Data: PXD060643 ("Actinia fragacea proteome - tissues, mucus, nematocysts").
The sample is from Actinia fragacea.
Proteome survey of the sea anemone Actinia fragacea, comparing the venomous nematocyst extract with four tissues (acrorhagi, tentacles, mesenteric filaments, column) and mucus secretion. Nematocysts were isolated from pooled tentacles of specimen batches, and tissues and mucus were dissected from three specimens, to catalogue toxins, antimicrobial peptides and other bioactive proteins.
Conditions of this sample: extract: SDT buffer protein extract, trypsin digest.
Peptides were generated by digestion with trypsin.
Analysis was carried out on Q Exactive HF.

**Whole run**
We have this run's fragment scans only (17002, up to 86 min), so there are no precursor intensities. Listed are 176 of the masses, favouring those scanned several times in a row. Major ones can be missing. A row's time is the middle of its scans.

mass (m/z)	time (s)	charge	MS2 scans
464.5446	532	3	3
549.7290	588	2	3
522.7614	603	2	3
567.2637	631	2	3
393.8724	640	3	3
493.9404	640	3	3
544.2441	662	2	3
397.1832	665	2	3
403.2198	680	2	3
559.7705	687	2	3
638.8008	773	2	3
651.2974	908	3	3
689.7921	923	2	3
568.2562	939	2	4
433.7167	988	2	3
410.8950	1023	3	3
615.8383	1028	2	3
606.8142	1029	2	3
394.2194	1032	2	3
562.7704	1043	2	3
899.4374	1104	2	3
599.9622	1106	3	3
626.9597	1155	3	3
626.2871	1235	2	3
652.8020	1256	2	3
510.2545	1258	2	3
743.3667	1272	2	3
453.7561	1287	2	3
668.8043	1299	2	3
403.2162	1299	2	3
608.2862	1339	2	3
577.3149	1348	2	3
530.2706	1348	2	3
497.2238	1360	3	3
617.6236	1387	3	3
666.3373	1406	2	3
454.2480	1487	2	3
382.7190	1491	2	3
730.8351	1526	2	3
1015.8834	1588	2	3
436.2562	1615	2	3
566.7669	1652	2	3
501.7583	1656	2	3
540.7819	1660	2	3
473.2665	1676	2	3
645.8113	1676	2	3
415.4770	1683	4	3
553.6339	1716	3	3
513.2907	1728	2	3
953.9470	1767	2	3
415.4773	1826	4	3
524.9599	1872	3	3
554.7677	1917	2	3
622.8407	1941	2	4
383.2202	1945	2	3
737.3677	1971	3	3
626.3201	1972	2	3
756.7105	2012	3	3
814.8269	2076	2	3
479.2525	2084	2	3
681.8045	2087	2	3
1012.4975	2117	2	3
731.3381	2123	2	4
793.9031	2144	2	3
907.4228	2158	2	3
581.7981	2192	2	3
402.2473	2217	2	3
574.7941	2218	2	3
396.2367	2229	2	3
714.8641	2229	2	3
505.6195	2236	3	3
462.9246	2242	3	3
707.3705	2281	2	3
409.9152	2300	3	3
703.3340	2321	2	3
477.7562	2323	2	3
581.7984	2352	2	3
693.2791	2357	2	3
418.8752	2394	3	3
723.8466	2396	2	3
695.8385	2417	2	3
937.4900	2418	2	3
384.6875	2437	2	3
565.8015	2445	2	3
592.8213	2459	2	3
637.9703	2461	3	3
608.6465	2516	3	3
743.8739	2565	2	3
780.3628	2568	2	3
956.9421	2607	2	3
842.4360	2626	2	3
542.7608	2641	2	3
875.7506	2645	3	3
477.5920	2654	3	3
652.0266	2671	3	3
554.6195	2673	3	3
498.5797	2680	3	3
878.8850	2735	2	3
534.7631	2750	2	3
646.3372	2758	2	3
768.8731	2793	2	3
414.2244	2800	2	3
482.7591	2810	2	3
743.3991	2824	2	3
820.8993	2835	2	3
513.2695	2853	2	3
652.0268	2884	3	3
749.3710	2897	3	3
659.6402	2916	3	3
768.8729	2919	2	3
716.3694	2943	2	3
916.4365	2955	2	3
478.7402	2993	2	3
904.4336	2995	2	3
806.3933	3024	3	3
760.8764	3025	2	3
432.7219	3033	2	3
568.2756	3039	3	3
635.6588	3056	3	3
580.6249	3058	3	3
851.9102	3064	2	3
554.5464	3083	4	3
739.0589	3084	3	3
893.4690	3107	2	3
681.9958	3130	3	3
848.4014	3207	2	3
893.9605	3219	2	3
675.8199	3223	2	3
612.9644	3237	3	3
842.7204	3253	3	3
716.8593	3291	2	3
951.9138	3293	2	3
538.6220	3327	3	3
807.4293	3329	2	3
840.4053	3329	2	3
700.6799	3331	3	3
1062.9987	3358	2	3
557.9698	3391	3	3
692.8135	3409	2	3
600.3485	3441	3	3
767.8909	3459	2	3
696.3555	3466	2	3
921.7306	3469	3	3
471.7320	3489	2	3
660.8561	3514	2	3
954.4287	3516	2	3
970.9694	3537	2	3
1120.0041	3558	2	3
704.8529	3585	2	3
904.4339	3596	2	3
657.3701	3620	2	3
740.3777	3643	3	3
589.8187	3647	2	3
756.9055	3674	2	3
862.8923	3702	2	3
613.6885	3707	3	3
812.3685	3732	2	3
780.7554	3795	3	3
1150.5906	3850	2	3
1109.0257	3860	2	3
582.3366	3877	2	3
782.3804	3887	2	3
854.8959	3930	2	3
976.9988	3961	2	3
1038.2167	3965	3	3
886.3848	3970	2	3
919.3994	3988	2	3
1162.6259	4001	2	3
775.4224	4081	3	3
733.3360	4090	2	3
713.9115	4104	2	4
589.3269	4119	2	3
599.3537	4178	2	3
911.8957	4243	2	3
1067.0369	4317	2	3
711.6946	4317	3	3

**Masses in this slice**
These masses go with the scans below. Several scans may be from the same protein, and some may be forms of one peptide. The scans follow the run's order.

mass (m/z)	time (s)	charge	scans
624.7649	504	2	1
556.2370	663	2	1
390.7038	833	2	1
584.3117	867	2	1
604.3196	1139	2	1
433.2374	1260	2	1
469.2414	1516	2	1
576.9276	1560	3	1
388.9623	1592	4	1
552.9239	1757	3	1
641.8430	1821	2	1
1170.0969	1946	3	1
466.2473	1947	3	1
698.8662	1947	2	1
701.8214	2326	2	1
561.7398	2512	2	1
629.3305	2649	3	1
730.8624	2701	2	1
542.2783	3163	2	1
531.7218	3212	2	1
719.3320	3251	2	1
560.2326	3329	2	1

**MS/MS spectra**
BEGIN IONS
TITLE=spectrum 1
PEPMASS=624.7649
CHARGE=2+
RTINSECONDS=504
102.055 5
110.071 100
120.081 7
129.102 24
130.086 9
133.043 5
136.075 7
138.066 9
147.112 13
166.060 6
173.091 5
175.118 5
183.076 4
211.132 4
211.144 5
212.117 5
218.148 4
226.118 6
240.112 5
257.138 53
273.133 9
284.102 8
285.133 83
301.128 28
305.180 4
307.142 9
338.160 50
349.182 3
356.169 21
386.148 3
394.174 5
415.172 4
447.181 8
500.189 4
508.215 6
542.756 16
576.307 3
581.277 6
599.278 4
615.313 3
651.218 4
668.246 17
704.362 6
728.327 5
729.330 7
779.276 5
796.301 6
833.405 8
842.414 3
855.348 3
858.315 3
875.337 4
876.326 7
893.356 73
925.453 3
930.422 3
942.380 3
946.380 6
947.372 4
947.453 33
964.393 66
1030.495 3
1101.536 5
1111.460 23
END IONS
Annotated peaks: y1 +K 147.11; y2 +C(cam) 307.14; y3 +S 394.17; y4 +N 508.22; y5 +C(cam) 668.25; y6 +Q 796.30; y7 +P 893.36; y7++ 447.18; y8 +A 964.39; y9 +F 1111.46; b2 +HF 285.13; b3 +A 356.17; b5 +PQ 581.28; b7 +C(cam)N 855.35; b8 +S 942.38; y1-H2O 129.10; y1-NH3 130.09; y5-NH3 651.22; y6-NH3 779.28; y7-NH3 876.33; y8-H2O 946.38; y8-NH3 947.37; b3-H2O 338.16; a2 257.14; internal-PQ 226.12; internal-PQC(cam) 386.15; internal-PQC(cam)N 500.19; Imm-H 110.07; Imm-F 120.08; Imm-C(cam) 133.04
Best match: HFAPQC(cam)NSC(cam)K
Estimated confidence: 99%
Protein: PDZ and LIM domain protein 5-like isoform X2 (LOC116308055, A0A6P8J3P7, Actinia tenebrosa)

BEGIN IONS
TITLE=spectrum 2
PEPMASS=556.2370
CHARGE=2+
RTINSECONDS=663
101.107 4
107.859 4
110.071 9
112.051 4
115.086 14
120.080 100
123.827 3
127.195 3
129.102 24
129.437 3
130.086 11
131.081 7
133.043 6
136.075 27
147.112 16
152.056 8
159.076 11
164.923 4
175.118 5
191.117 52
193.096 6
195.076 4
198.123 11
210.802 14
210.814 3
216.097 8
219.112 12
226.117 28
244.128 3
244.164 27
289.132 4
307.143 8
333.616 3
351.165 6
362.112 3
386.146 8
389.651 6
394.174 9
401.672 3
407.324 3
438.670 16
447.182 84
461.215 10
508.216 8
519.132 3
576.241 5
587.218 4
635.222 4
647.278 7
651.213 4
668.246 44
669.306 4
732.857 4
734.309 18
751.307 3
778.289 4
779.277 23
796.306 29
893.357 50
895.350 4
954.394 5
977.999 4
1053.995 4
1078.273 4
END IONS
Against scan 1, this peptide measures about 137.06 Da lighter. Recurring here: that scan's y1, y2, y3, y4, y5, y6, y7 and y7++. Moved by the same mass: that scan's b3 to 219.11 (b2 here).
Annotated peaks: y1 +K 147.11; y2 +C(cam) 307.14; y3 +S 394.17; y4 +N 508.22; y5 +C(cam) 668.25; y6 +Q 796.31; y7 +P 893.36; y7++ 447.18; b2 +FA 219.11; y1-H2O 129.10; y1-NH3 130.09; y2-H2O 289.13; y6-H2O 778.29; y6-NH3 779.28; y6-H2O++ 389.65; y7-NH3++ 438.67; a2 191.12; internal-PQ-CO 198.12; internal-PQ 226.12; internal-C(cam)NS 362.11; internal-PQC(cam) 386.15; internal-PQC(cam)NS 587.22; Imm-K 101.11; Imm-F 120.08; Imm-C(cam) 133.04
Best match: FAPQC(cam)NSC(cam)K
Estimated confidence: 99%
Protein: PDZ and LIM domain protein 5-like isoform X2 (LOC116308055, A0A6P8J3P7, Actinia tenebrosa)

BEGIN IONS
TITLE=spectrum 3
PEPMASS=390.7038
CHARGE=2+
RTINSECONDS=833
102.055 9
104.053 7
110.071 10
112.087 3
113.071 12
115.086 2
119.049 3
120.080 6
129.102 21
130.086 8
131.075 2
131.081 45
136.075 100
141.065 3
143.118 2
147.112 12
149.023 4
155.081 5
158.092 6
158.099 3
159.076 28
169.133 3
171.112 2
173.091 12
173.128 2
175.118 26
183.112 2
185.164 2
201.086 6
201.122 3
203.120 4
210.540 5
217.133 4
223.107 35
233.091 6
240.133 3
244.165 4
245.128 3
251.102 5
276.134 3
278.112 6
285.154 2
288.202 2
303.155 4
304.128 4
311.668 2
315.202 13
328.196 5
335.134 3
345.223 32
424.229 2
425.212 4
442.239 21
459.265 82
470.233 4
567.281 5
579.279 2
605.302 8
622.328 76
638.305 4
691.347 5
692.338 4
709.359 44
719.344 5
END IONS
Annotated peaks: y1 +R 175.12; y2 +L 288.20; y3 +G 345.22; y4 +N 459.27; y5 +Y 622.33; y5++ 311.67; y6 +S 709.36; b2 +AS 159.08; y1-NH3 158.09; y3-NH3 328.20; y4-NH3 442.24; y5-NH3 605.30; y5-NH3++ 303.16; y6-H2O 691.35; y6-NH3 692.34; b2-H2O 141.07; b3-H2O 304.13; a2 131.08; internal-GL-CO 143.12; internal-GL 171.11; internal-SY-CO 223.11; internal-SY-H2O 233.09; internal-SY 251.10; internal-YN 278.11; internal-NGL 285.15; internal-YNG 335.13; Imm-R-NH3 112.09; Imm-Y 136.08
Best match: ASYNGLR
Estimated confidence: 99%
Protein: PDZ and LIM domain protein 5-like isoform X2 (LOC116308055, A0A6P8J3P7, Actinia tenebrosa)

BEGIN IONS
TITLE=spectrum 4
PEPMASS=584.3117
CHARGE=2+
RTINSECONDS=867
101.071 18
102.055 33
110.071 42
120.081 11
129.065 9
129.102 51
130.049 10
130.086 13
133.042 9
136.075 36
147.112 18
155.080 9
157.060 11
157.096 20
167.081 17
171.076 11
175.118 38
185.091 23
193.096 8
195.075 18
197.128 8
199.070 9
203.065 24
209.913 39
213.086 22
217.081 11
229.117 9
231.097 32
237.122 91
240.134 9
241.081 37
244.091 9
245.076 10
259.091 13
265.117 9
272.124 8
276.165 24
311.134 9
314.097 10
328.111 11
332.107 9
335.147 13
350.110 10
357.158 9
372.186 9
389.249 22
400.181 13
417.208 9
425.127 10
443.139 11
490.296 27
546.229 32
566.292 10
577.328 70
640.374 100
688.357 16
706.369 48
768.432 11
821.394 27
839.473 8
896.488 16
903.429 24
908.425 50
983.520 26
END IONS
Annotated peaks: y1 +R 175.12; y6 640.37; y7 +Q 768.43; y8 +A 839.47; y9 +G 896.49; y10 +S 983.52; b2 +SP 185.09; b3 +S 272.12; b5 +GA 400.18; b2-H2O 167.08; b4-H2O 311.13; a2 157.10; a5 372.19; Imm-Q 101.07
Best match: SPSGAQPAPTVR
Estimated confidence: 99%
Protein: PDZ and LIM domain protein 5-like isoform X2 (LOC116308055, A0A6P8J3P7, Actinia tenebrosa)

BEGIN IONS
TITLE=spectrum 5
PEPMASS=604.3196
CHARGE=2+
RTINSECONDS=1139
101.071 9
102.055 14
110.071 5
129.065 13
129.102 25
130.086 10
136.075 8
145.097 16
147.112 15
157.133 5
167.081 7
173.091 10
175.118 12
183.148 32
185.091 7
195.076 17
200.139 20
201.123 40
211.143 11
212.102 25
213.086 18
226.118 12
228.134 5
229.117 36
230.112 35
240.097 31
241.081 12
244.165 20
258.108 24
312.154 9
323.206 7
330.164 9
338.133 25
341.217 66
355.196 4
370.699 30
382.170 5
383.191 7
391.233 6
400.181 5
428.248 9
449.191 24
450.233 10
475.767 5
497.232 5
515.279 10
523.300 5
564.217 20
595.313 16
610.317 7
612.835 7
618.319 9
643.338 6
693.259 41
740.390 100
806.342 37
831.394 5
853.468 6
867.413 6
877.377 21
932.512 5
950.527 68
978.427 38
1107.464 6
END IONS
Annotated peaks: y1 +K 147.11; y2 +P 244.17; y3 +P 341.22; y4 +S 428.25; y5 +S 515.28; y6 +Q 643.34; y7 +P 740.39; y7++ 370.70; y8 +L 853.47; y9 +P 950.53; y9++ 475.77; b2 +QE 258.11; b8 867.41; y1-H2O 129.10; y1-NH3 130.09; y3-H2O 323.21; y9-H2O 932.51; b2-H2O 240.10; b2-NH3 241.08; b3-NH3 338.13; b4-H2O 450.23; a1 101.07; a2 230.11; precursor-H2O++ 595.31; internal-SP-H2O 167.08; internal-PL-CO 183.15; internal-SP 185.09; internal-PL 211.14; internal-PQ 226.12; internal-PQSS 400.18; internal-PQSSP 497.23; internal-PLPQSS 610.32; Imm-E 102.06
Best match: QEPLPQSSPPK
Estimated confidence: 99%
Protein: PDZ and LIM domain protein 5-like isoform X2 (LOC116308055, A0A6P8J3P7, Actinia tenebrosa)

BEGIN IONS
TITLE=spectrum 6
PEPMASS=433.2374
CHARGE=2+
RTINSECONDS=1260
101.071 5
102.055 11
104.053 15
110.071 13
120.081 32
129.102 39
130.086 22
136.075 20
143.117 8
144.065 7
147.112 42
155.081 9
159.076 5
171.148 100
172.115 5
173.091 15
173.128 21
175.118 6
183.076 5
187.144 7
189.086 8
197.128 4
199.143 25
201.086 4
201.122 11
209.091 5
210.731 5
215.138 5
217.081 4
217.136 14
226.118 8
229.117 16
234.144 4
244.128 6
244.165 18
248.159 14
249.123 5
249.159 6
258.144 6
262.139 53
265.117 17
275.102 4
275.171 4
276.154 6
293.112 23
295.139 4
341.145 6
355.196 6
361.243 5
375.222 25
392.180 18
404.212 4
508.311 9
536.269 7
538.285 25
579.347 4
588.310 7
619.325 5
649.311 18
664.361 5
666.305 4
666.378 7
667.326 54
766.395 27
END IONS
Annotated peaks: y1 +K 147.11; y2 +D 262.14; y3 +I 375.22; y4 +Y 538.29; y5 +E 667.33; y6 +V 766.40; b2 +VV 199.14; y1-H2O 129.10; y1-NH3 130.09; y2-H2O 244.13; y5-H2O 649.31; a2 171.15; internal-VE-CO 201.12; internal-VE 229.12; internal-EY-CO 265.12; internal-EY-H2O 275.10; internal-EY 293.11; internal-VEY 392.18; Imm-E 102.06; Imm-Y 136.08
Best match: VVEYIDK
Estimated confidence: 99%
Protein: Serine hydroxymethyltransferase (LOC116295461, A0A6P8HUZ8, Actinia tenebrosa)

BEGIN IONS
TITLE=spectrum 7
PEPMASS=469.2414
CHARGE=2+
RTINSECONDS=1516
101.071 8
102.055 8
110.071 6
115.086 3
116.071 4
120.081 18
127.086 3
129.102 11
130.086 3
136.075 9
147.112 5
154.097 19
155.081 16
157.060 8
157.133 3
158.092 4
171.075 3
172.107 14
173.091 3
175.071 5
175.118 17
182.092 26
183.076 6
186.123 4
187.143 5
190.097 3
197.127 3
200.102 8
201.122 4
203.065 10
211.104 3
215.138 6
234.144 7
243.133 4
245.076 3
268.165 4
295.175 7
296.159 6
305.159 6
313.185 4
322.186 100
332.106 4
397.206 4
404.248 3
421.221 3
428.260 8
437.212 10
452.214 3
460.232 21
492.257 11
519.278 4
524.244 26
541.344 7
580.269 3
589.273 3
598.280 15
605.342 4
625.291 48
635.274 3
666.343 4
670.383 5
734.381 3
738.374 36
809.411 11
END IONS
Annotated peaks: y1 +R 175.12; y2 +F 322.19; y3 +D 437.21; y4 +S 524.24; y5 +T 625.29; y6 +L 738.37; y7 +A 809.41; b2 +QA 200.10; b3 +L 313.19; y1-NH3 158.09; y2-NH3 305.16; b2-H2O 182.09; b2-NH3 183.08; b3-H2O 295.18; b3-NH3 296.16; b4-NH3 397.21; b6-H2O 598.28; a1 101.07; a2 172.11; precursor-H2O++ 460.23; internal-SD-CO 175.07; internal-LT-CO 187.14; internal-LT-H2O 197.13; internal-SD 203.07; internal-LT 215.14; Imm-F 120.08
Best match: QALTSDFR
Estimated confidence: 99%
Protein: Serine hydroxymethyltransferase (LOC116295461, A0A6P8HUZ8, Actinia tenebrosa)

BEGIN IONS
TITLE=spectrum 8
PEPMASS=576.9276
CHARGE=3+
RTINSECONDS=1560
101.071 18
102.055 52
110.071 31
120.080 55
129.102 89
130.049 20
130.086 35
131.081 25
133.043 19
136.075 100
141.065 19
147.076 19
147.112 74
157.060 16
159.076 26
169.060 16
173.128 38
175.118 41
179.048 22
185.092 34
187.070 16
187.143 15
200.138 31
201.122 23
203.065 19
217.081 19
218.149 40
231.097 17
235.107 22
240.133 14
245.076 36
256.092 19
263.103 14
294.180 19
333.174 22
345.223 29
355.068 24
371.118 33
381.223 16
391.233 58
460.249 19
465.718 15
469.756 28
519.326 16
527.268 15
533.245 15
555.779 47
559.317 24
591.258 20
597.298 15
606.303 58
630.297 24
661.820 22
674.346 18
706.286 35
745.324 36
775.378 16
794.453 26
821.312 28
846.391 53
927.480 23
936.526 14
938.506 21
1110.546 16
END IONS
Annotated peaks: y1 +K 147.11; y2 +F 294.18; y3 +P 391.23; y4 +K 519.33; y6 +FQ 794.45; y8 +GS 938.51; y8++ 469.76; y9++ +D 527.27; y10 +G 1110.55; y10++ 555.78; y11++ +T 606.30; b2 +EG 187.07; y1-H2O 129.10; y1-NH3 130.09; y11-H2O++ 597.30; y12-H2O++ 661.82; b2-H2O 169.06; b3-H2O 256.09; b4-H2O 371.12; a1 102.06; a2 159.08; Imm-Q 101.07; Imm-F 120.08
Best match: EGSDETGDGSFQKPFK
Estimated confidence: 99%
Protein: Asparagine--tRNA ligase, cytoplasmic (LOC116293898, A0A6P8HQ84, Actinia tenebrosa)

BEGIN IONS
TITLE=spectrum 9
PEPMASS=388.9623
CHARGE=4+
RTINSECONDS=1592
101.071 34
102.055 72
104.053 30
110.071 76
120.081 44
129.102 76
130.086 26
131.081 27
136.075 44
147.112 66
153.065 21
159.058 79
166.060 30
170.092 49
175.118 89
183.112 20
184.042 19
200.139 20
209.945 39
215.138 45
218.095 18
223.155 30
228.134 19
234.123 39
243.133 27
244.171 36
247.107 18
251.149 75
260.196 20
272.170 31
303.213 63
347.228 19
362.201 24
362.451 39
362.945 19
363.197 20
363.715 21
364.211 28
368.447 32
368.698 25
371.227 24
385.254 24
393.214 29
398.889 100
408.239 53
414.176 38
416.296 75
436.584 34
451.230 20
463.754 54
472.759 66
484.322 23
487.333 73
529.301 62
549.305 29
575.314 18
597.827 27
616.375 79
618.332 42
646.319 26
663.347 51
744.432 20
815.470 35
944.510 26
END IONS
Annotated peaks: y1 +R 175.12; y2 +K 303.21; y3 +I 416.30; y4 +A 487.33; y4++ 244.17; y5 +E 616.38; y6 +Q 744.43; y7 +A 815.47; y7++ 408.24; y8 +E 944.51; y8++ 472.76; y9++ +I 529.30; y10++ +H 597.83; y10+++ 398.89; y11+++ +I 436.58; y3-NH3++ 200.14; y6-H2O++ 363.72; y6-NH3++ 364.21; y8-H2O++ 463.75; a2 218.10; internal-IE-CO 215.14; internal-IH-CO 223.16; internal-IE 243.13; internal-IH 251.15; internal-HIEA 451.23; Imm-Q 101.07; Imm-E 102.06; Imm-M 104.05; Imm-H 110.07
Best match: NMIHIEAQEAIKR
Estimated confidence: 99%
Protein: PDZ and LIM domain protein 5-like isoform X2 (LOC116308055, A0A6P8J3P7, Actinia tenebrosa)

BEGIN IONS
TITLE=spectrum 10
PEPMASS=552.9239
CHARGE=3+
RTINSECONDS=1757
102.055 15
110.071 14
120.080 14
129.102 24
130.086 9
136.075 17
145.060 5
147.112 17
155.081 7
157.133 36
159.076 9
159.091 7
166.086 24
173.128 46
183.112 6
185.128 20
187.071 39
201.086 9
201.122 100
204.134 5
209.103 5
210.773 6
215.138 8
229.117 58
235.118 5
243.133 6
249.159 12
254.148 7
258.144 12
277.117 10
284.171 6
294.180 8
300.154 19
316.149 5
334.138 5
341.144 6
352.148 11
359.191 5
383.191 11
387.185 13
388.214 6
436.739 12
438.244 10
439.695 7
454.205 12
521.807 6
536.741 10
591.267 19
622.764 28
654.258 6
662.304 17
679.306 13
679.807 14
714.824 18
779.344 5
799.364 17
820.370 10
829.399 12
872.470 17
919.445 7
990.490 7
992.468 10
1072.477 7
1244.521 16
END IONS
Annotated peaks: y1 +K 147.11; y2 +F 294.18; y3 +C(cam) 454.21; y4 +H 591.27; y5 +A 662.30; y6 +H 799.36; y8 +SW 1072.48; y8++ 536.74; y10 +GD 1244.52; y10++ 622.76; y11++ +I 679.31; y12++ +A 714.82; y13++ +E 779.34; b2 +VE 229.12; b3 +A 300.15; y1-H2O 129.10; y1-NH3 130.09; a2 201.12; internal-AI-CO 157.13; internal-AI 185.13; internal-EA 201.09; internal-HA 209.10; Imm-E 102.06; Imm-H 110.07; Imm-F 120.08; Imm-W 159.09; y11++ 13C 679.81
Best match: VEAIGDSWHAHC(cam)FK
Estimated confidence: 99%
Protein: PDZ and LIM domain protein 5-like isoform X2 (LOC116308055, A0A6P8J3P7, Actinia tenebrosa)

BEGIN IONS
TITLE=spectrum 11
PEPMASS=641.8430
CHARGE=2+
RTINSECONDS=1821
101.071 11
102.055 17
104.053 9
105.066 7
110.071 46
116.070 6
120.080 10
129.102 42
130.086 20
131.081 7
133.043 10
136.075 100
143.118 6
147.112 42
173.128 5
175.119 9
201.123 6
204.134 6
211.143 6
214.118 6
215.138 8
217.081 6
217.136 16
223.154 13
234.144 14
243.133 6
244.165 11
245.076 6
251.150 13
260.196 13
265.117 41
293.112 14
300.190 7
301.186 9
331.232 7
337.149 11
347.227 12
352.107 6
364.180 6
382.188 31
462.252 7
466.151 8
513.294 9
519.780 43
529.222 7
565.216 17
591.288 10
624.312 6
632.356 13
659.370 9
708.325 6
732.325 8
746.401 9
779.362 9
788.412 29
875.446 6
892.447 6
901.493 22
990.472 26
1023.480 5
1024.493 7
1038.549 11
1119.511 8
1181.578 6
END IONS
Annotated peaks: y1 +K 147.11; y2 +I 260.20; y3 +A 331.23; y6 +AQE 659.37; y7 +E 788.41; y8 +I 901.49; y9 +H 1038.55; y9++ 519.78; b3 +MIH 382.19; b5 +IE 624.31; b9 1023.48; y1-H2O 129.10; y1-NH3 130.09; b3-H2O 364.18; a2 217.14; Imm-Q 101.07; Imm-E 102.06; Imm-M 104.05; Imm-H 110.07
Best match: MIHIEAQEAIK
Estimated confidence: 99%
Protein: PDZ and LIM domain protein 5-like isoform X2 (LOC116308055, A0A6P8J3P7, Actinia tenebrosa)

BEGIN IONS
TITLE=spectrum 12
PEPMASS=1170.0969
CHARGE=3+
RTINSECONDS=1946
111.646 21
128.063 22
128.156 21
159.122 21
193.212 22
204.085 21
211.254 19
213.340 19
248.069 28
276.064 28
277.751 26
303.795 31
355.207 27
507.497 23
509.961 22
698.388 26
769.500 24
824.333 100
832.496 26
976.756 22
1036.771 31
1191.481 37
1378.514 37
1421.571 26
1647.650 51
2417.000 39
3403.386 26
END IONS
Annotated peaks: y3 +HAK 355.21; y10 1191.48; y12 +TE 1421.57; y14 +PE 1647.65; y14++ 824.33; y25++ 1378.51; b2 +DC(cam) 276.06; a2 248.07
Best match: DC(cam)DTTC(cam)SGSGC(cam)DLSC(cam)ANPETESC(cam)DQVC(cam)SHAK
Estimated confidence: 60%
Protein: Keratin-associated protein 10-1-like (LOC116286649, A0A6P8H111, Actinia tenebrosa) (or a close relative), if the peptide is right

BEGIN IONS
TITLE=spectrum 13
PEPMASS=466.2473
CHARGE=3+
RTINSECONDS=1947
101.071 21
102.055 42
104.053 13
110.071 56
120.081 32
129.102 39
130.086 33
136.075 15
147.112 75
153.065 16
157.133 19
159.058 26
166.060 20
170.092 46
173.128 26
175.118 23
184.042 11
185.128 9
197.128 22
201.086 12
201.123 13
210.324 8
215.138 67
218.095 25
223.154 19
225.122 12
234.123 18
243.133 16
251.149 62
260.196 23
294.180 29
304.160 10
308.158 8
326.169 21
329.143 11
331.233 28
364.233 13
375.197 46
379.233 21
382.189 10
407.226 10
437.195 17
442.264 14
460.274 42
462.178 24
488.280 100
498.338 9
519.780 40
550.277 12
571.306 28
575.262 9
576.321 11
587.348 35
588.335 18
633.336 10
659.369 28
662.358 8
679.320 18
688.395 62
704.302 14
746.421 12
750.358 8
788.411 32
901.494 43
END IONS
Compared with scan 11, this peptide measures about 114.05 Da heavier. Recurring here: scan 11's y1, y2, y3, y6, y7, y8 and y9++.
Annotated peaks: y1 +K 147.11; y2 +I 260.20; y3 +A 331.23; y4 +E 460.27; y5 +Q 588.34; y6 +A 659.37; y7 +E 788.41; y8 +I 901.49; y9++ +H 519.78; y10++ +I 576.32; y1-H2O 129.10; y1-NH3 130.09; y4-H2O 442.26; y5-NH3 571.31; a2 218.10; internal-EAQ 329.14; internal-IHI 364.23; internal-MIH 382.19; Imm-Q 101.07; Imm-E 102.06; Imm-M 104.05; Imm-H 110.07
Best match: NMIHIEAQEAIK
Estimated confidence: 99%
Protein: PDZ and LIM domain protein 5-like isoform X2 (LOC116308055, A0A6P8J3P7, Actinia tenebrosa)
Probably co-isolated: ELTVLAER/2 at m/z 465.77, with y1 175.12; b2 243.13; y2 304.16; y3 375.20; y4 488.28; y5 587.35; y6 688.40

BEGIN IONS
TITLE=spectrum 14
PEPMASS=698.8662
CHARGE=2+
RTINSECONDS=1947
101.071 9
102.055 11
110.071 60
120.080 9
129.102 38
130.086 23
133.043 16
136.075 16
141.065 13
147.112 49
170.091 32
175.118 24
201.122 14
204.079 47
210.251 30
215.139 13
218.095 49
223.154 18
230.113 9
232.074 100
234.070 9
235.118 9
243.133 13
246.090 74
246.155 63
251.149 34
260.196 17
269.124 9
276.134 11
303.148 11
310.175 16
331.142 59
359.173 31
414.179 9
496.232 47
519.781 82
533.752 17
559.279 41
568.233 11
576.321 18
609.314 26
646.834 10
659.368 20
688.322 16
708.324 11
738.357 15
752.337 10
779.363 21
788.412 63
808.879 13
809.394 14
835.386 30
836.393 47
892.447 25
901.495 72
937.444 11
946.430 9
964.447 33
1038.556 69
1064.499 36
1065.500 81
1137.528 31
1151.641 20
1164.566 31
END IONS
Same neutral mass as scan 13, in a different charge state and at about the same time. Shared peaks include scan 13's y1, y2, y6, y7, y8, y9++ and y10++.
Annotated peaks: y1 +K 147.11; y2 +I 260.20; y6 659.37; y7 +E 788.41; y8 +I 901.50; y9 +H 1038.56; y9++ 519.78; y10 +I 1151.64; y10++ 576.32; b2 +NM 246.09; b3 +I 359.17; b4 +H 496.23; b5 +I 609.31; b6 +E 738.36; b7 +A 809.39; b8 +Q 937.44; b9++ +E 533.75; b10 +A 1137.53; y1-H2O 129.10; y1-NH3 130.09; a2 218.10; internal-IE-CO 215.14; internal-IH-CO 223.15; internal-IE 243.13; internal-IH 251.15; Imm-Q 101.07; Imm-E 102.06; Imm-H 110.07
Best match: NMIHIEAQEAIK
Estimated confidence: 99%
Protein: PDZ and LIM domain protein 5-like isoform X2 (LOC116308055, A0A6P8J3P7, Actinia tenebrosa)

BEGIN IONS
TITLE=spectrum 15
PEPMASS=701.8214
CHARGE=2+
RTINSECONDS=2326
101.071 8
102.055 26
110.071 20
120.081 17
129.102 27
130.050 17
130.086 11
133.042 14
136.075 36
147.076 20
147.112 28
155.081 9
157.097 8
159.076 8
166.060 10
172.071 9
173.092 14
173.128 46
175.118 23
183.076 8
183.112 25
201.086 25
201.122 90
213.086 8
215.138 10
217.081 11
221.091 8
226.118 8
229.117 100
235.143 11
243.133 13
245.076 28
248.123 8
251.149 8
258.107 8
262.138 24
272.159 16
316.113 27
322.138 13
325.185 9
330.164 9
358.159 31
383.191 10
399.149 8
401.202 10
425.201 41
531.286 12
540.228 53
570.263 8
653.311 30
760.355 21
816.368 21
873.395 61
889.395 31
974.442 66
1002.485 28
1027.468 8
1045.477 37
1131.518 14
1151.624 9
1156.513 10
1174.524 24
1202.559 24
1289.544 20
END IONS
Annotated peaks: y1 +K 147.11; y2 +D 262.14; y3 +Y 425.20; y4 +D 540.23; y5 +I 653.31; y6 +Y 816.37; y7 +G 873.40; y8 +T 974.44; y9 +A 1045.48; y10 +E 1174.52; y11 +N(deam) 1289.54; b2 +LN(deam) 229.12; b3 +E 358.16; y1-H2O 129.10; y1-NH3 130.09; y9-H2O 1027.47; y10-H2O 1156.51; a2 201.12; a3 330.16; internal-AT-H2O 155.08; internal-TG 159.08; internal-AT 173.09; internal-EA-H2O 183.08; internal-EA 201.09; internal-N(deam)E-CO 217.08; internal-GY 221.09; internal-N(deam)E 245.08; internal-N(deam)EA 316.11; internal-TGY 322.14; Imm-E 102.06; Imm-Y 136.08
Best match: LN(deam)EATGYIDYDK
Estimated confidence: 99%
Protein: Serine hydroxymethyltransferase (LOC116295461, A0A6P8HUZ8, Actinia tenebrosa)

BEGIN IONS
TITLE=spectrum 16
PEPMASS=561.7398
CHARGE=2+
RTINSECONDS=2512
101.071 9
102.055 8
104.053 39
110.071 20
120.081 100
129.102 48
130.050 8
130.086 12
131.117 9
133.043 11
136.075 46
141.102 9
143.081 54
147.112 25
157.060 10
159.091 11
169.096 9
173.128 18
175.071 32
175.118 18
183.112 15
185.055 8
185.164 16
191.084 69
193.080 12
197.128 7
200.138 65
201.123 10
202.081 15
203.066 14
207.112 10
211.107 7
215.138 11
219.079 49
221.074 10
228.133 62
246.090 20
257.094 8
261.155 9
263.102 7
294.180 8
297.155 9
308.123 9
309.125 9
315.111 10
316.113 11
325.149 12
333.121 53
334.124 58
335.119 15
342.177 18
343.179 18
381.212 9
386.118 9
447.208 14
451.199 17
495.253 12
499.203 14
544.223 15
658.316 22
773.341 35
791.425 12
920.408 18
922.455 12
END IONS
Annotated peaks: y1 +K 147.11; y2 +F 294.18; y3 +S 381.21; y4 +N 495.25; y5 +Y 658.32; y6 +D 773.34; y7 +F 920.41; b2 +DS 203.07; y1-H2O 129.10; y1-NH3 130.09; b2-H2O 185.06; a2 175.07; Imm-F 120.08; Imm-Y 136.08
Best match: DSFDYNSFK
Estimated confidence: 99%
Protein: Uncharacterized protein LOC116288820 (LOC116288820, A0A6P8H8G8, Actinia tenebrosa)

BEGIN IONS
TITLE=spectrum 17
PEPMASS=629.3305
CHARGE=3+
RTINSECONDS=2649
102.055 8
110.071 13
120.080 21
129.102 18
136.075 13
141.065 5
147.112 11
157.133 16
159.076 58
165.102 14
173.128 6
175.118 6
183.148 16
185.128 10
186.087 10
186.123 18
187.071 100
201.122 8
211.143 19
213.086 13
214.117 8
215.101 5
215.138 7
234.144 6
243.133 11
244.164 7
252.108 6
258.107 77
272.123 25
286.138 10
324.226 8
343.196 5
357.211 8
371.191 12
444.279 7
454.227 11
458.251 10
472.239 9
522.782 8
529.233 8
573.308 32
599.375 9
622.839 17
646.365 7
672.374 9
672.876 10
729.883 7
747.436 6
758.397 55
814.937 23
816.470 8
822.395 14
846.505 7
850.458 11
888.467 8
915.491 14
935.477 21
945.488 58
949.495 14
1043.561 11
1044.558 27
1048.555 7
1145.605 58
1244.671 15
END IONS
Annotated peaks: y1 +K 147.11; y2 +S 234.14; y4 +PL 444.28; y7 +QC(cam)R 888.47; y8 +G 945.49; y9 +V 1044.56; y9++ 522.78; y10 +T 1145.61; y10++ 573.31; y11 +V 1244.67; y11++ 622.84; y12++ +V 672.37; y13++ +D 729.88; y14++ +G 758.40; y15++ +L 814.94; y16++ +A 850.46; b2 +DA 187.07; b3 +A 258.11; b4 +L 371.19; y1-H2O 129.10; a2 159.08; a4 343.20; internal-AL-CO 157.13; internal-VT-CO 173.13; internal-PL-CO 183.15; internal-AL 185.13; internal-GQ 186.09; internal-VT 201.12; internal-PL 211.14; internal-DV 215.10; internal-GDV 272.12; internal-LGD 286.14; internal-VTVG 357.21; y12++ 13C 672.88
Best match: DAALGDVVTVGQC(cam)RPLSK
Estimated confidence: 99%
Protein: Small ribosomal subunit protein uS17 (LOC116298382, A0A6P8ICF9, Actinia tenebrosa)

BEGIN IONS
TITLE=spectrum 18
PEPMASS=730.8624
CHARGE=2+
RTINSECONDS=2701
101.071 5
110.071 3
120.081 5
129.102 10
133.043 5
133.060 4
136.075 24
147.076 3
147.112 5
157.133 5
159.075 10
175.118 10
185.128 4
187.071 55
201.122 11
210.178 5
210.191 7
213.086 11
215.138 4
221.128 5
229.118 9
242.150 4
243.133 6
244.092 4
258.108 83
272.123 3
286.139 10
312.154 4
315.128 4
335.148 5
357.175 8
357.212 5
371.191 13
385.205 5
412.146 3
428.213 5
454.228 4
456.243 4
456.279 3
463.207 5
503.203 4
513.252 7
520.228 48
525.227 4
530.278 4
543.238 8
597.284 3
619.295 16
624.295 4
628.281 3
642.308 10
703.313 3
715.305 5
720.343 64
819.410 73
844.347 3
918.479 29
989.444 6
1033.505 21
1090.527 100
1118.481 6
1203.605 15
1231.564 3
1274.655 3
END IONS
Compared with scan 17, this peptide measures about 425.26 Da lighter. Recurring here: that scan's b2, b3 and b4. Moved by the same mass: scan 17's y7 to 463.21 (y3 here), y8 to 520.23 (y4 here), y9 to 619.30 (y5 here), y10 to 720.34 (y6 here), y11 to 819.41 (y7 here).
Annotated peaks: y1 +R 175.12; y2 +C(cam) 335.15; y3 +Q 463.21; y4 +G 520.23; y5 +V 619.30; y6 +T 720.34; y7 +V 819.41; y8 +V 918.48; y9 +D 1033.51; y10 +G 1090.53; y11 +L 1203.61; y12 +A 1274.66; b2 +DA 187.07; b3 +A 258.11; b4 +L 371.19; b5 +G 428.21; b6 +D 543.24; b7 +V 642.31; y4-NH3 503.20; y6-NH3 703.31; b6-H2O 525.23; b7-H2O 624.30; a2 159.08; internal-AL-CO 157.13; internal-AL 185.13; internal-VT 201.12; internal-ALG 242.15; internal-GDV 272.12; internal-LGD 286.14; internal-ALGD 357.18; internal-VTVG 357.21; internal-LGDV 385.21; Imm-Q 101.07; Imm-C(cam) 133.04
Best match: DAALGDVVTVGQC(cam)R
Estimated confidence: 99%
Protein: Small ribosomal subunit protein uS17 (LOC116298382, A0A6P8ICF9, Actinia tenebrosa)

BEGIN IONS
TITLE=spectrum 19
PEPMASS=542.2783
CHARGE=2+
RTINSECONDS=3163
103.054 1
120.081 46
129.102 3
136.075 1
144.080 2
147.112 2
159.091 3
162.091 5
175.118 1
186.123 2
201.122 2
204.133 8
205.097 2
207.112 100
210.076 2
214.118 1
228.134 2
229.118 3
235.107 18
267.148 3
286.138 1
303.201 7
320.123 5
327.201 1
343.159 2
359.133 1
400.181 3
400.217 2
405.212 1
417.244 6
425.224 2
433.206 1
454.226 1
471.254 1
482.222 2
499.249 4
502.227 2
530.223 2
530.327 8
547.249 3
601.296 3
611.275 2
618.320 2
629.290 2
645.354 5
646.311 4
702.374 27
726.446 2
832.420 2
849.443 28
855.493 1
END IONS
Annotated peaks: y1 +K 147.11; y2 +G 204.13; y3 +V 303.20; y4 +N 417.24; y5 +L 530.33; y6 +D 645.35; y7 +G 702.37; y8 +F 849.44; y8++ 425.22; b2 +SF 235.11; y1-H2O 129.10; y2-H2O 186.12; y4-NH3 400.22; y8-NH3 832.42; a2 207.11; internal-DL-CO 201.12; internal-FG 205.10; internal-NV 214.12; internal-LN 228.13; internal-DL 229.12; internal-GDL 286.14; internal-FGD 320.12; internal-LNV 327.20; internal-DLN 343.16; internal-GDLN 400.18; internal-FGDL 433.21; Imm-F 120.08
Best match: SFFGDLNVGK
Estimated confidence: 99%
Protein: Uncharacterized protein LOC116286621 (LOC116286621, A0A6P8GZW3, Actinia tenebrosa)

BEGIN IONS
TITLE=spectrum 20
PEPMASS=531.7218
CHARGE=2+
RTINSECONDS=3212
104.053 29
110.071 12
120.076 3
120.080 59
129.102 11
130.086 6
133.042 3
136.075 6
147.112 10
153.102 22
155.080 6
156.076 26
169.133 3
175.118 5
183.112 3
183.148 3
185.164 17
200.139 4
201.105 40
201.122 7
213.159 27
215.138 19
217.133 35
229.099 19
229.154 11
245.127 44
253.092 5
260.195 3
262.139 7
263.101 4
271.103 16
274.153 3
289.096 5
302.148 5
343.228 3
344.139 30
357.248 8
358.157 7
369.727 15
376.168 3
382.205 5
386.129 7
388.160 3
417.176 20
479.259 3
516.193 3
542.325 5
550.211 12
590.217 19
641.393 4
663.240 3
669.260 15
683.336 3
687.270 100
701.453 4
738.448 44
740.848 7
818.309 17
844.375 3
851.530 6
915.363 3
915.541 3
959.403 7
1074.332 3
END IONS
Annotated peaks: y1 +H 156.08; y2 +D 271.10; y3 +D 386.13; y5 +GF 590.22; y6 +P 687.27; y6++ 344.14; y7 +M 818.31; y8 +P 915.36; b2 +FP 245.13; b3 +M 376.17; y2-H2O 253.09; y6-H2O 669.26; b3-H2O 358.16; a2 217.13; internal-PG 155.08; internal-PM-CO 201.11; internal-PM 229.10; internal-FD 263.10; internal-PGF 302.15; internal-PGFD 417.18; Imm-M 104.05; Imm-H 110.07; Imm-F 120.08
Best match: FPMPGFDDH
Estimated confidence: 99%
Protein: Serine hydroxymethyltransferase (LOC116295461, A0A6P8HUZ8, Actinia tenebrosa)

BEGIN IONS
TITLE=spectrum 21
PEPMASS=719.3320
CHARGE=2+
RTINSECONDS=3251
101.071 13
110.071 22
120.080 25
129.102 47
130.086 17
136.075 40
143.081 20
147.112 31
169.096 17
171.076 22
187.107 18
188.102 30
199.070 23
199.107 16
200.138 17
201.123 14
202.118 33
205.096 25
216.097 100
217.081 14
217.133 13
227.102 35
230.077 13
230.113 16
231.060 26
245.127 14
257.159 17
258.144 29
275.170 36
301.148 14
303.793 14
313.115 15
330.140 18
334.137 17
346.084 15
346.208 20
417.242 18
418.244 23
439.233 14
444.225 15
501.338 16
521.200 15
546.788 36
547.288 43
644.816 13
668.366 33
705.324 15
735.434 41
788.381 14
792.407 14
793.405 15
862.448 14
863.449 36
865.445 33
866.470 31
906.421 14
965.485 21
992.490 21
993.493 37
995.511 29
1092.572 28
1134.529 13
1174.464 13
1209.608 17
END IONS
Annotated peaks: y1 +K 147.11; y2 +Q 275.17; y4 +LI 501.34; y6 +YA 735.43; y7 +M 866.47; y8 +E 995.51; y9 +P 1092.57; y9++ 546.79; b2 +DD 231.06; b3 +D 346.08; y1-H2O 129.10; y1-NH3 130.09; y2-H2O 257.16; y2-NH3 258.14; internal-PEMY 521.20; internal-PEMYAL 705.32; Imm-Q 101.07; Imm-Y 136.08; y9++ 13C 547.29
Best match: DDDPEMYALIQK
Estimated confidence: 99%
Protein: Serine hydroxymethyltransferase (LOC116295461, A0A6P8HUZ8, Actinia tenebrosa)

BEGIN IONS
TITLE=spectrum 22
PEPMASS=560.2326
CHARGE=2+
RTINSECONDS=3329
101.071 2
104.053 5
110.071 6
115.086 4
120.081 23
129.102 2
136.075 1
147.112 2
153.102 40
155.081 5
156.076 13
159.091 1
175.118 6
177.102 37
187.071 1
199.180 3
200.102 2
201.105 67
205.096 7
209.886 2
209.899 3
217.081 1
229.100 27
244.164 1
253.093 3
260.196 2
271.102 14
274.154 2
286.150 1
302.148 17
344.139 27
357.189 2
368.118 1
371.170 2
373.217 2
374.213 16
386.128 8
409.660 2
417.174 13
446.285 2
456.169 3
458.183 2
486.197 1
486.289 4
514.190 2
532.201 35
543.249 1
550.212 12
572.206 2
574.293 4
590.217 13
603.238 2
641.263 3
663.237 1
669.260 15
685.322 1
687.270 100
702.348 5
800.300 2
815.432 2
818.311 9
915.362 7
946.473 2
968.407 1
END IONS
Against scan 20, the neutral mass is about 57.02 Da heavier. Shared peaks include scan 20's y1, y2, y3, y5, y6, y6++, y7 and y8. Moved by the same mass: scan 20's b2 to 302.15 (b3 here).
Annotated peaks: y1 +H 156.08; y2 +D 271.10; y3 +D 386.13; y5 +GF 590.22; y6 +P 687.27; y6++ 344.14; y7 +M 818.31; y7++ 409.66; y8 +P 915.36; y8++ 458.18; b2 +GF 205.10; b3 +P 302.15; y2-H2O 253.09; y3-H2O 368.12; y5-H2O 572.21; y6-H2O 669.26; y7-H2O 800.30; a2 177.10; a3 274.15; internal-PG 155.08; internal-PM-CO 201.11; internal-PM 229.10; internal-PGFD 417.17; internal-PGFDD 532.20; Imm-M 104.05; Imm-H 110.07; Imm-F 120.08
Best match: GFPMPGFDDH
Estimated confidence: 99%
Protein: Serine hydroxymethyltransferase (LOC116295461, A0A6P8HUZ8, Actinia tenebrosa)

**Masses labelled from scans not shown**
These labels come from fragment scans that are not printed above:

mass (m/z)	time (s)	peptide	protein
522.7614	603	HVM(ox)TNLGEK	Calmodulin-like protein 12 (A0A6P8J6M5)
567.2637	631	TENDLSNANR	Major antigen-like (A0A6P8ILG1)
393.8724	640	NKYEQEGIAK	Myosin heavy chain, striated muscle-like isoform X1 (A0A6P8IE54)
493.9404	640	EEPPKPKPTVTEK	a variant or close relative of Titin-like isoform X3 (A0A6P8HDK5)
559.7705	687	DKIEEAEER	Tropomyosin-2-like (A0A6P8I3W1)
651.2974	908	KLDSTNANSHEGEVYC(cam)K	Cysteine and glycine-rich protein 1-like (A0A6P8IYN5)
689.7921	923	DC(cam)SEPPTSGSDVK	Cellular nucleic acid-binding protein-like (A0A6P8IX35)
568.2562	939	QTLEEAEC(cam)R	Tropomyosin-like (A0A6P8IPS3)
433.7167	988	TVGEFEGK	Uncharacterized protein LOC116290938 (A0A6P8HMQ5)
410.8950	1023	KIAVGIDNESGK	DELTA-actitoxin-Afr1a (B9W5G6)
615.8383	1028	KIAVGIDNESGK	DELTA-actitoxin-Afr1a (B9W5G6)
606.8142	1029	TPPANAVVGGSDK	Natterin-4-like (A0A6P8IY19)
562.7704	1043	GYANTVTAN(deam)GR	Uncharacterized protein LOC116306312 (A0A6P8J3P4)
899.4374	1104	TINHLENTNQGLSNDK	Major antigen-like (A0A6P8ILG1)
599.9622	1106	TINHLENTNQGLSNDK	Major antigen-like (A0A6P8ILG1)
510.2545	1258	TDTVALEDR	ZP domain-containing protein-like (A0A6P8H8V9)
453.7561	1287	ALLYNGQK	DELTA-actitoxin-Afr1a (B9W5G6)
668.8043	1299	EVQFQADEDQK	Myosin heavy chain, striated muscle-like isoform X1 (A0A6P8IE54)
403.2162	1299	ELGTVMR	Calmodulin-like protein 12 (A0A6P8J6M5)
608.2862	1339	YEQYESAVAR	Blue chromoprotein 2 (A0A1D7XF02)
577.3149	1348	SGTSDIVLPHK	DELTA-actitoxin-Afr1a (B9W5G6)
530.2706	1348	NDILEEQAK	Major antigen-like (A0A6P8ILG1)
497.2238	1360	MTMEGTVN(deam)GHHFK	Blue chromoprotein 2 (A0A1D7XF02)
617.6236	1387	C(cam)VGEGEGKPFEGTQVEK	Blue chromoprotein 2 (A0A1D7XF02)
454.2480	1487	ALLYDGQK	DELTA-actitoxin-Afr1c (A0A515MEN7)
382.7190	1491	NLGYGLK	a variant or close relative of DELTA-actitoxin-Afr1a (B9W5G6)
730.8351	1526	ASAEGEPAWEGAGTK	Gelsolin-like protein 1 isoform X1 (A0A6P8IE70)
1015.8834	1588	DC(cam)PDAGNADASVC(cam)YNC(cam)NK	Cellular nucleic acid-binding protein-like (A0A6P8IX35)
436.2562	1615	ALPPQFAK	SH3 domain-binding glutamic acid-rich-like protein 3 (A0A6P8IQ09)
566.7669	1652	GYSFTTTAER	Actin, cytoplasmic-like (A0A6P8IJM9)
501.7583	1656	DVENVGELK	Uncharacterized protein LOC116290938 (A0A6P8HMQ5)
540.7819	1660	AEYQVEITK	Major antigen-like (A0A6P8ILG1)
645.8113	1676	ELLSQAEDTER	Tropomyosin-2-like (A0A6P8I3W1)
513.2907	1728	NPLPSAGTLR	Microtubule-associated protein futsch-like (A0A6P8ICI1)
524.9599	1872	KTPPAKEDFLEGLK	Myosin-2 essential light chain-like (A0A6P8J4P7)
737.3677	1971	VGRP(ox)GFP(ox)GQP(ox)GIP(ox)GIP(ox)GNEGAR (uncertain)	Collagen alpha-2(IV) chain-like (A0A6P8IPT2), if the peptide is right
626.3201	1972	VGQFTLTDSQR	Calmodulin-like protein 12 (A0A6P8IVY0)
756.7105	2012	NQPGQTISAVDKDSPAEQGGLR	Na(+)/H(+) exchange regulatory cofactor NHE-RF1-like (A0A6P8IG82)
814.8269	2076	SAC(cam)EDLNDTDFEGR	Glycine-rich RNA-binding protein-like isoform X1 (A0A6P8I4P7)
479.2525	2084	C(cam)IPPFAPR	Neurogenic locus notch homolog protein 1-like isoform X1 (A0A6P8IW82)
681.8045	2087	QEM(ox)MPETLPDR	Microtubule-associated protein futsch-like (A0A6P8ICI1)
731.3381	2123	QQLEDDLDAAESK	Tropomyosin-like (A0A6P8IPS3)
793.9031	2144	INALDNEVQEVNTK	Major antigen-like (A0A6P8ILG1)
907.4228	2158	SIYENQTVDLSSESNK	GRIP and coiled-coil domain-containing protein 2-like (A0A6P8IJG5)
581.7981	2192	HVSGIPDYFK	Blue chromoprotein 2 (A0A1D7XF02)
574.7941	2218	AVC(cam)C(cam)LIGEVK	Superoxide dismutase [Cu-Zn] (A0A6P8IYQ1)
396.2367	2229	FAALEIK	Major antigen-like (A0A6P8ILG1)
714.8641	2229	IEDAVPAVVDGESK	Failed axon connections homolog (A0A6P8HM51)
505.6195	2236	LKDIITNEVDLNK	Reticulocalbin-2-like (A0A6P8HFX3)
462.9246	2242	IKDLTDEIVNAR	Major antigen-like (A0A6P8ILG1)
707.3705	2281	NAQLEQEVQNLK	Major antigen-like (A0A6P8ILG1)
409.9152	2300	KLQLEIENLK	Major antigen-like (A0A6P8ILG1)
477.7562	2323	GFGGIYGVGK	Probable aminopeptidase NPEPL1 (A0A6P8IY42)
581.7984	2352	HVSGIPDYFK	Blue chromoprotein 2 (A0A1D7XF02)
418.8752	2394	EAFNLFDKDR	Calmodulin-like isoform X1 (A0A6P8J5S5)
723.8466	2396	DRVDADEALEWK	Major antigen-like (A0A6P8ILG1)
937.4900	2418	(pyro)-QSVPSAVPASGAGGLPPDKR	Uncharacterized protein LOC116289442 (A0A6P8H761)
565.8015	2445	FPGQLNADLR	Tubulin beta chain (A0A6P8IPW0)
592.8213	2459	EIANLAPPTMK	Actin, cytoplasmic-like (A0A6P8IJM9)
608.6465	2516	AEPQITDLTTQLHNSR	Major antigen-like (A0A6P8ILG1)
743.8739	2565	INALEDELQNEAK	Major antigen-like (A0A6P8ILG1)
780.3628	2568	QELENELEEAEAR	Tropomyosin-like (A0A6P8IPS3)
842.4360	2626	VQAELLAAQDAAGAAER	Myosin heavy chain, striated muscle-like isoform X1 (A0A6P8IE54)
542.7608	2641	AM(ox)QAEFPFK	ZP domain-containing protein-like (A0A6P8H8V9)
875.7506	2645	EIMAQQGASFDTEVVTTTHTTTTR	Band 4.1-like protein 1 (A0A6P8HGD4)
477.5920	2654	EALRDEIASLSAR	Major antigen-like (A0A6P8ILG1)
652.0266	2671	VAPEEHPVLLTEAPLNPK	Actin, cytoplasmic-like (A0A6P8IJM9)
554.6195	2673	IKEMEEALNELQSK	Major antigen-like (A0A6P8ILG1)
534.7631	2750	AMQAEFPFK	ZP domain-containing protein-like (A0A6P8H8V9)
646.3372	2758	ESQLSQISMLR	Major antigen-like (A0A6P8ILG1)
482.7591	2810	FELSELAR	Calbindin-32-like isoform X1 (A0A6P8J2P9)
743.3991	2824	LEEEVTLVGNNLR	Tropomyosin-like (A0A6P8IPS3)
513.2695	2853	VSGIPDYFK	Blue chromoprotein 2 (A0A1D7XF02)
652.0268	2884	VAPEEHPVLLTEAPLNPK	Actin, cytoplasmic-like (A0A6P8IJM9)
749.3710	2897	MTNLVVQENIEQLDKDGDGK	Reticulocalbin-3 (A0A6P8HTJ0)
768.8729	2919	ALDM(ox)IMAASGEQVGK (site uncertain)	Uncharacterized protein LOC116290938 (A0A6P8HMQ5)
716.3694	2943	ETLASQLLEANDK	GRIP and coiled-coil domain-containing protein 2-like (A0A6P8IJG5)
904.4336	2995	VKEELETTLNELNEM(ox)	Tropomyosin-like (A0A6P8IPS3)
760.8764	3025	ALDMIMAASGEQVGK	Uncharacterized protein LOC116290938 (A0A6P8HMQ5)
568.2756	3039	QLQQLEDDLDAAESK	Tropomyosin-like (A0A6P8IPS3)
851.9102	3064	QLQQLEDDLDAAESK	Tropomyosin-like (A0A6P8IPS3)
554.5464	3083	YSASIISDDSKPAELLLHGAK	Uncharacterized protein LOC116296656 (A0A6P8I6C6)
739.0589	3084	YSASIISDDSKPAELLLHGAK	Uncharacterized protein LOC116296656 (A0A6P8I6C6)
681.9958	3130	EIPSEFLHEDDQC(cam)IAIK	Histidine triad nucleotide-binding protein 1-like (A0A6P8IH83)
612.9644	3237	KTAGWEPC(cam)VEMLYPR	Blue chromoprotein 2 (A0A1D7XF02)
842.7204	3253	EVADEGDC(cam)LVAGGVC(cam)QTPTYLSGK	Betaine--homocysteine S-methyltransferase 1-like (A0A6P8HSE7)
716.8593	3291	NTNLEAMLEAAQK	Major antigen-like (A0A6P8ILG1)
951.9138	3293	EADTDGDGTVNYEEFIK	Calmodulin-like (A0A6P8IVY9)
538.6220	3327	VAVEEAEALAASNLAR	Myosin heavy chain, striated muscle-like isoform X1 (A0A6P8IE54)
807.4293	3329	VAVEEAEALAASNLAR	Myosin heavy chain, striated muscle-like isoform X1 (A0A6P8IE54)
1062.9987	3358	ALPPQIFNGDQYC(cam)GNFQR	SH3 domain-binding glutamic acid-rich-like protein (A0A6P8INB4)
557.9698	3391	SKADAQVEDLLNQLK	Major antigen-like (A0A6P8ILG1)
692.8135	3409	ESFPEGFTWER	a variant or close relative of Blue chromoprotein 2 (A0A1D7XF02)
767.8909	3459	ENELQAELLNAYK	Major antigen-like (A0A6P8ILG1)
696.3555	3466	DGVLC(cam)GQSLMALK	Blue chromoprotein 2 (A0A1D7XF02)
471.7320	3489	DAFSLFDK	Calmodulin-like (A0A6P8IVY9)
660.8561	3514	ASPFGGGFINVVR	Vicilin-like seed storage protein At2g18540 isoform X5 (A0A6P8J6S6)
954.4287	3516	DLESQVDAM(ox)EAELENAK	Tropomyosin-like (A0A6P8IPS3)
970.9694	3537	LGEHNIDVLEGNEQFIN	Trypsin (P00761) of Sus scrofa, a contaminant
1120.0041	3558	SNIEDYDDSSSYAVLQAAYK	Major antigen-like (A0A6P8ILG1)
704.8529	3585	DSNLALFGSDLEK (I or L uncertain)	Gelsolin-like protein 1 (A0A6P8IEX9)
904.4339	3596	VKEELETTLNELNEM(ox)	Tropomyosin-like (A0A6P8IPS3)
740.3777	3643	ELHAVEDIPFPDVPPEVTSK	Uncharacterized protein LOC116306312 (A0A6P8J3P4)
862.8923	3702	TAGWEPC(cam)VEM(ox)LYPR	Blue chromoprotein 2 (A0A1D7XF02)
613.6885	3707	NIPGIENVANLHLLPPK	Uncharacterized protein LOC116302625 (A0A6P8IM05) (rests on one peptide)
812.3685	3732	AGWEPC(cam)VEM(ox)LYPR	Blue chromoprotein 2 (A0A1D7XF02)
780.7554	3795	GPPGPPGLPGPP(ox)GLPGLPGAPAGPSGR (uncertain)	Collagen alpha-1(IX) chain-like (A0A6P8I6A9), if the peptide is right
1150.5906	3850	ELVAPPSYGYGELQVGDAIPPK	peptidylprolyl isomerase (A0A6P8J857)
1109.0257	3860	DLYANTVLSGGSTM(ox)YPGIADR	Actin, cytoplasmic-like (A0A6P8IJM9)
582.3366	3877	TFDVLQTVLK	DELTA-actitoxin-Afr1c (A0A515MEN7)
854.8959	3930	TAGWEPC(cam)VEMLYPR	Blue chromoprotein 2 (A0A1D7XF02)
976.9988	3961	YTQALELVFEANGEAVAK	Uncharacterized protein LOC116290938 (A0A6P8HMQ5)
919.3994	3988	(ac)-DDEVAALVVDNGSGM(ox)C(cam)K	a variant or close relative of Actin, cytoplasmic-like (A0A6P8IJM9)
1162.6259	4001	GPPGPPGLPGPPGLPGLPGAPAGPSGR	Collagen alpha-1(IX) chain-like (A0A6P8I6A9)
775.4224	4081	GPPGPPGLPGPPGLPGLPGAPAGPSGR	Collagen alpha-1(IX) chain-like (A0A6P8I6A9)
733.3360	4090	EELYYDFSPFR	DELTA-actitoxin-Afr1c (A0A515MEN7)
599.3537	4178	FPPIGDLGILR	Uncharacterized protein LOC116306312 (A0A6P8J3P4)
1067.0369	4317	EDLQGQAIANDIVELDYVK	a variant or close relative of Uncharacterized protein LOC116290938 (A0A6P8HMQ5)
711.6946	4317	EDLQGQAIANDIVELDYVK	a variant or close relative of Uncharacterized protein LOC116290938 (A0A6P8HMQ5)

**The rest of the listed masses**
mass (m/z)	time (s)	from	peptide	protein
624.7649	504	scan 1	HFAPQC(cam)NSC(cam)K	PDZ and LIM domain protein 5-like isoform X2 (A0A6P8J3P7)
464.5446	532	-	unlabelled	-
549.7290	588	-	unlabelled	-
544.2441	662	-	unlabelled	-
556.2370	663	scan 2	FAPQC(cam)NSC(cam)K	PDZ and LIM domain protein 5-like isoform X2 (A0A6P8J3P7)
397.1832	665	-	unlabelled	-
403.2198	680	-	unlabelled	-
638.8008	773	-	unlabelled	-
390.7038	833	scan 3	ASYNGLR	PDZ and LIM domain protein 5-like isoform X2 (A0A6P8J3P7)
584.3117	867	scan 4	SPSGAQPAPTVR	PDZ and LIM domain protein 5-like isoform X2 (A0A6P8J3P7)
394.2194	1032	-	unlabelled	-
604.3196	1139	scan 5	QEPLPQSSPPK	PDZ and LIM domain protein 5-like isoform X2 (A0A6P8J3P7)
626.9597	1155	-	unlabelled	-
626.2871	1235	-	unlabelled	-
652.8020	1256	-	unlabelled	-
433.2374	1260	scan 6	VVEYIDK	Serine hydroxymethyltransferase (A0A6P8HUZ8)
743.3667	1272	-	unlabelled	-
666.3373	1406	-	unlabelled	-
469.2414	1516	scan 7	QALTSDFR	Serine hydroxymethyltransferase (A0A6P8HUZ8)
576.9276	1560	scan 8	EGSDETGDGSFQKPFK	Asparagine--tRNA ligase, cytoplasmic (A0A6P8HQ84)
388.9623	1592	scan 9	NMIHIEAQEAIKR	PDZ and LIM domain protein 5-like isoform X2 (A0A6P8J3P7)
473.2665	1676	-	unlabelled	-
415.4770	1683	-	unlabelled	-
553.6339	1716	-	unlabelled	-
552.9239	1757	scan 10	VEAIGDSWHAHC(cam)FK	PDZ and LIM domain protein 5-like isoform X2 (A0A6P8J3P7)
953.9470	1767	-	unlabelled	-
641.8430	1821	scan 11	MIHIEAQEAIK	PDZ and LIM domain protein 5-like isoform X2 (A0A6P8J3P7)
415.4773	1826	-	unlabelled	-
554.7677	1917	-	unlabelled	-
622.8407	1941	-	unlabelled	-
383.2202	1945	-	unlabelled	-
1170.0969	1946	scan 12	DC(cam)DTTC(cam)SGSGC(cam)DLSC(cam)ANPETESC(cam)DQVC(cam)SHAK (uncertain)	Keratin-associated protein 10-1-like (A0A6P8H111) (or a close relative), if the peptide is right
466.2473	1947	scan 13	NMIHIEAQEAIK	PDZ and LIM domain protein 5-like isoform X2 (A0A6P8J3P7)
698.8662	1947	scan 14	NMIHIEAQEAIK	PDZ and LIM domain protein 5-like isoform X2 (A0A6P8J3P7)
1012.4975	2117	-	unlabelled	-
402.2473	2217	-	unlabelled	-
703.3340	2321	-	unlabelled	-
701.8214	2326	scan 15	LN(deam)EATGYIDYDK	Serine hydroxymethyltransferase (A0A6P8HUZ8)
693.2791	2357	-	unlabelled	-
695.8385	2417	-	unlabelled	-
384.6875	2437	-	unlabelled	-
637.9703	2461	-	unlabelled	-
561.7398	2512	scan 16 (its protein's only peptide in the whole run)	DSFDYNSFK	Uncharacterized protein LOC116288820 (A0A6P8H8G8) (rests on one peptide)
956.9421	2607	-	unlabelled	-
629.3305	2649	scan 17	DAALGDVVTVGQC(cam)RPLSK	Small ribosomal subunit protein uS17 (A0A6P8ICF9)
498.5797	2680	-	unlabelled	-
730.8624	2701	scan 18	DAALGDVVTVGQC(cam)R	Small ribosomal subunit protein uS17 (A0A6P8ICF9)
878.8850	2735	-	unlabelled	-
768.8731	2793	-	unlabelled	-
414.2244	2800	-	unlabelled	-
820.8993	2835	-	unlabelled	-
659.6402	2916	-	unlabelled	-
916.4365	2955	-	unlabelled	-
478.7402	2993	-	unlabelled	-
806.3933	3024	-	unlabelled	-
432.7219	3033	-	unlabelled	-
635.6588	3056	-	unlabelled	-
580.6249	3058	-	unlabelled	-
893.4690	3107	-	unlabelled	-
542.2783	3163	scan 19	SFFGDLNVGK	Uncharacterized protein LOC116286621 (A0A6P8GZW3)
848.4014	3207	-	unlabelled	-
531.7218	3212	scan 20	FPMPGFDDH	Serine hydroxymethyltransferase (A0A6P8HUZ8)
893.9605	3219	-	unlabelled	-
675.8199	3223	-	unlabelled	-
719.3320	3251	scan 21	DDDPEMYALIQK	Serine hydroxymethyltransferase (A0A6P8HUZ8)
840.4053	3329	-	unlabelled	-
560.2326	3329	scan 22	GFPMPGFDDH	Serine hydroxymethyltransferase (A0A6P8HUZ8)
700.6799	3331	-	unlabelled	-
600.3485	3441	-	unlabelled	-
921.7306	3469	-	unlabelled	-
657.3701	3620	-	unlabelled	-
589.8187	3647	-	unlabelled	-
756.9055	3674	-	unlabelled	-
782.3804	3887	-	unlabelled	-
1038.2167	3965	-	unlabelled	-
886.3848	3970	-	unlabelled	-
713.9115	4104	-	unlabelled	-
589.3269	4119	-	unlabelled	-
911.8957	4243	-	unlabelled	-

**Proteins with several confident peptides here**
- Scans 1, 2, 3, 4, 5, 9, 10, 11, 13 and 14: 9 peptides of PDZ and LIM domain protein 5-like isoform X2 (LOC116308055, A0A6P8J3P7, Actinia tenebrosa). These scans cover residues 43-49, 64-76, 134-145, 347-357, 467-476 and 545-558 of its 586 residues.
- Scans 6, 7, 15, 20, 21 and 22: 6 peptides of Serine hydroxymethyltransferase (LOC116295461, A0A6P8HUZ8, Actinia tenebrosa). These scans cover residues 41-52, 187-198, 331-338, 434-440 and 486-495 of its 495 residues.
- Scans 17 and 18: 2 peptides of Small ribosomal subunit protein uS17 (LOC116298382, A0A6P8ICF9, Actinia tenebrosa). These scans cover residues 118-135 of its 160 residues.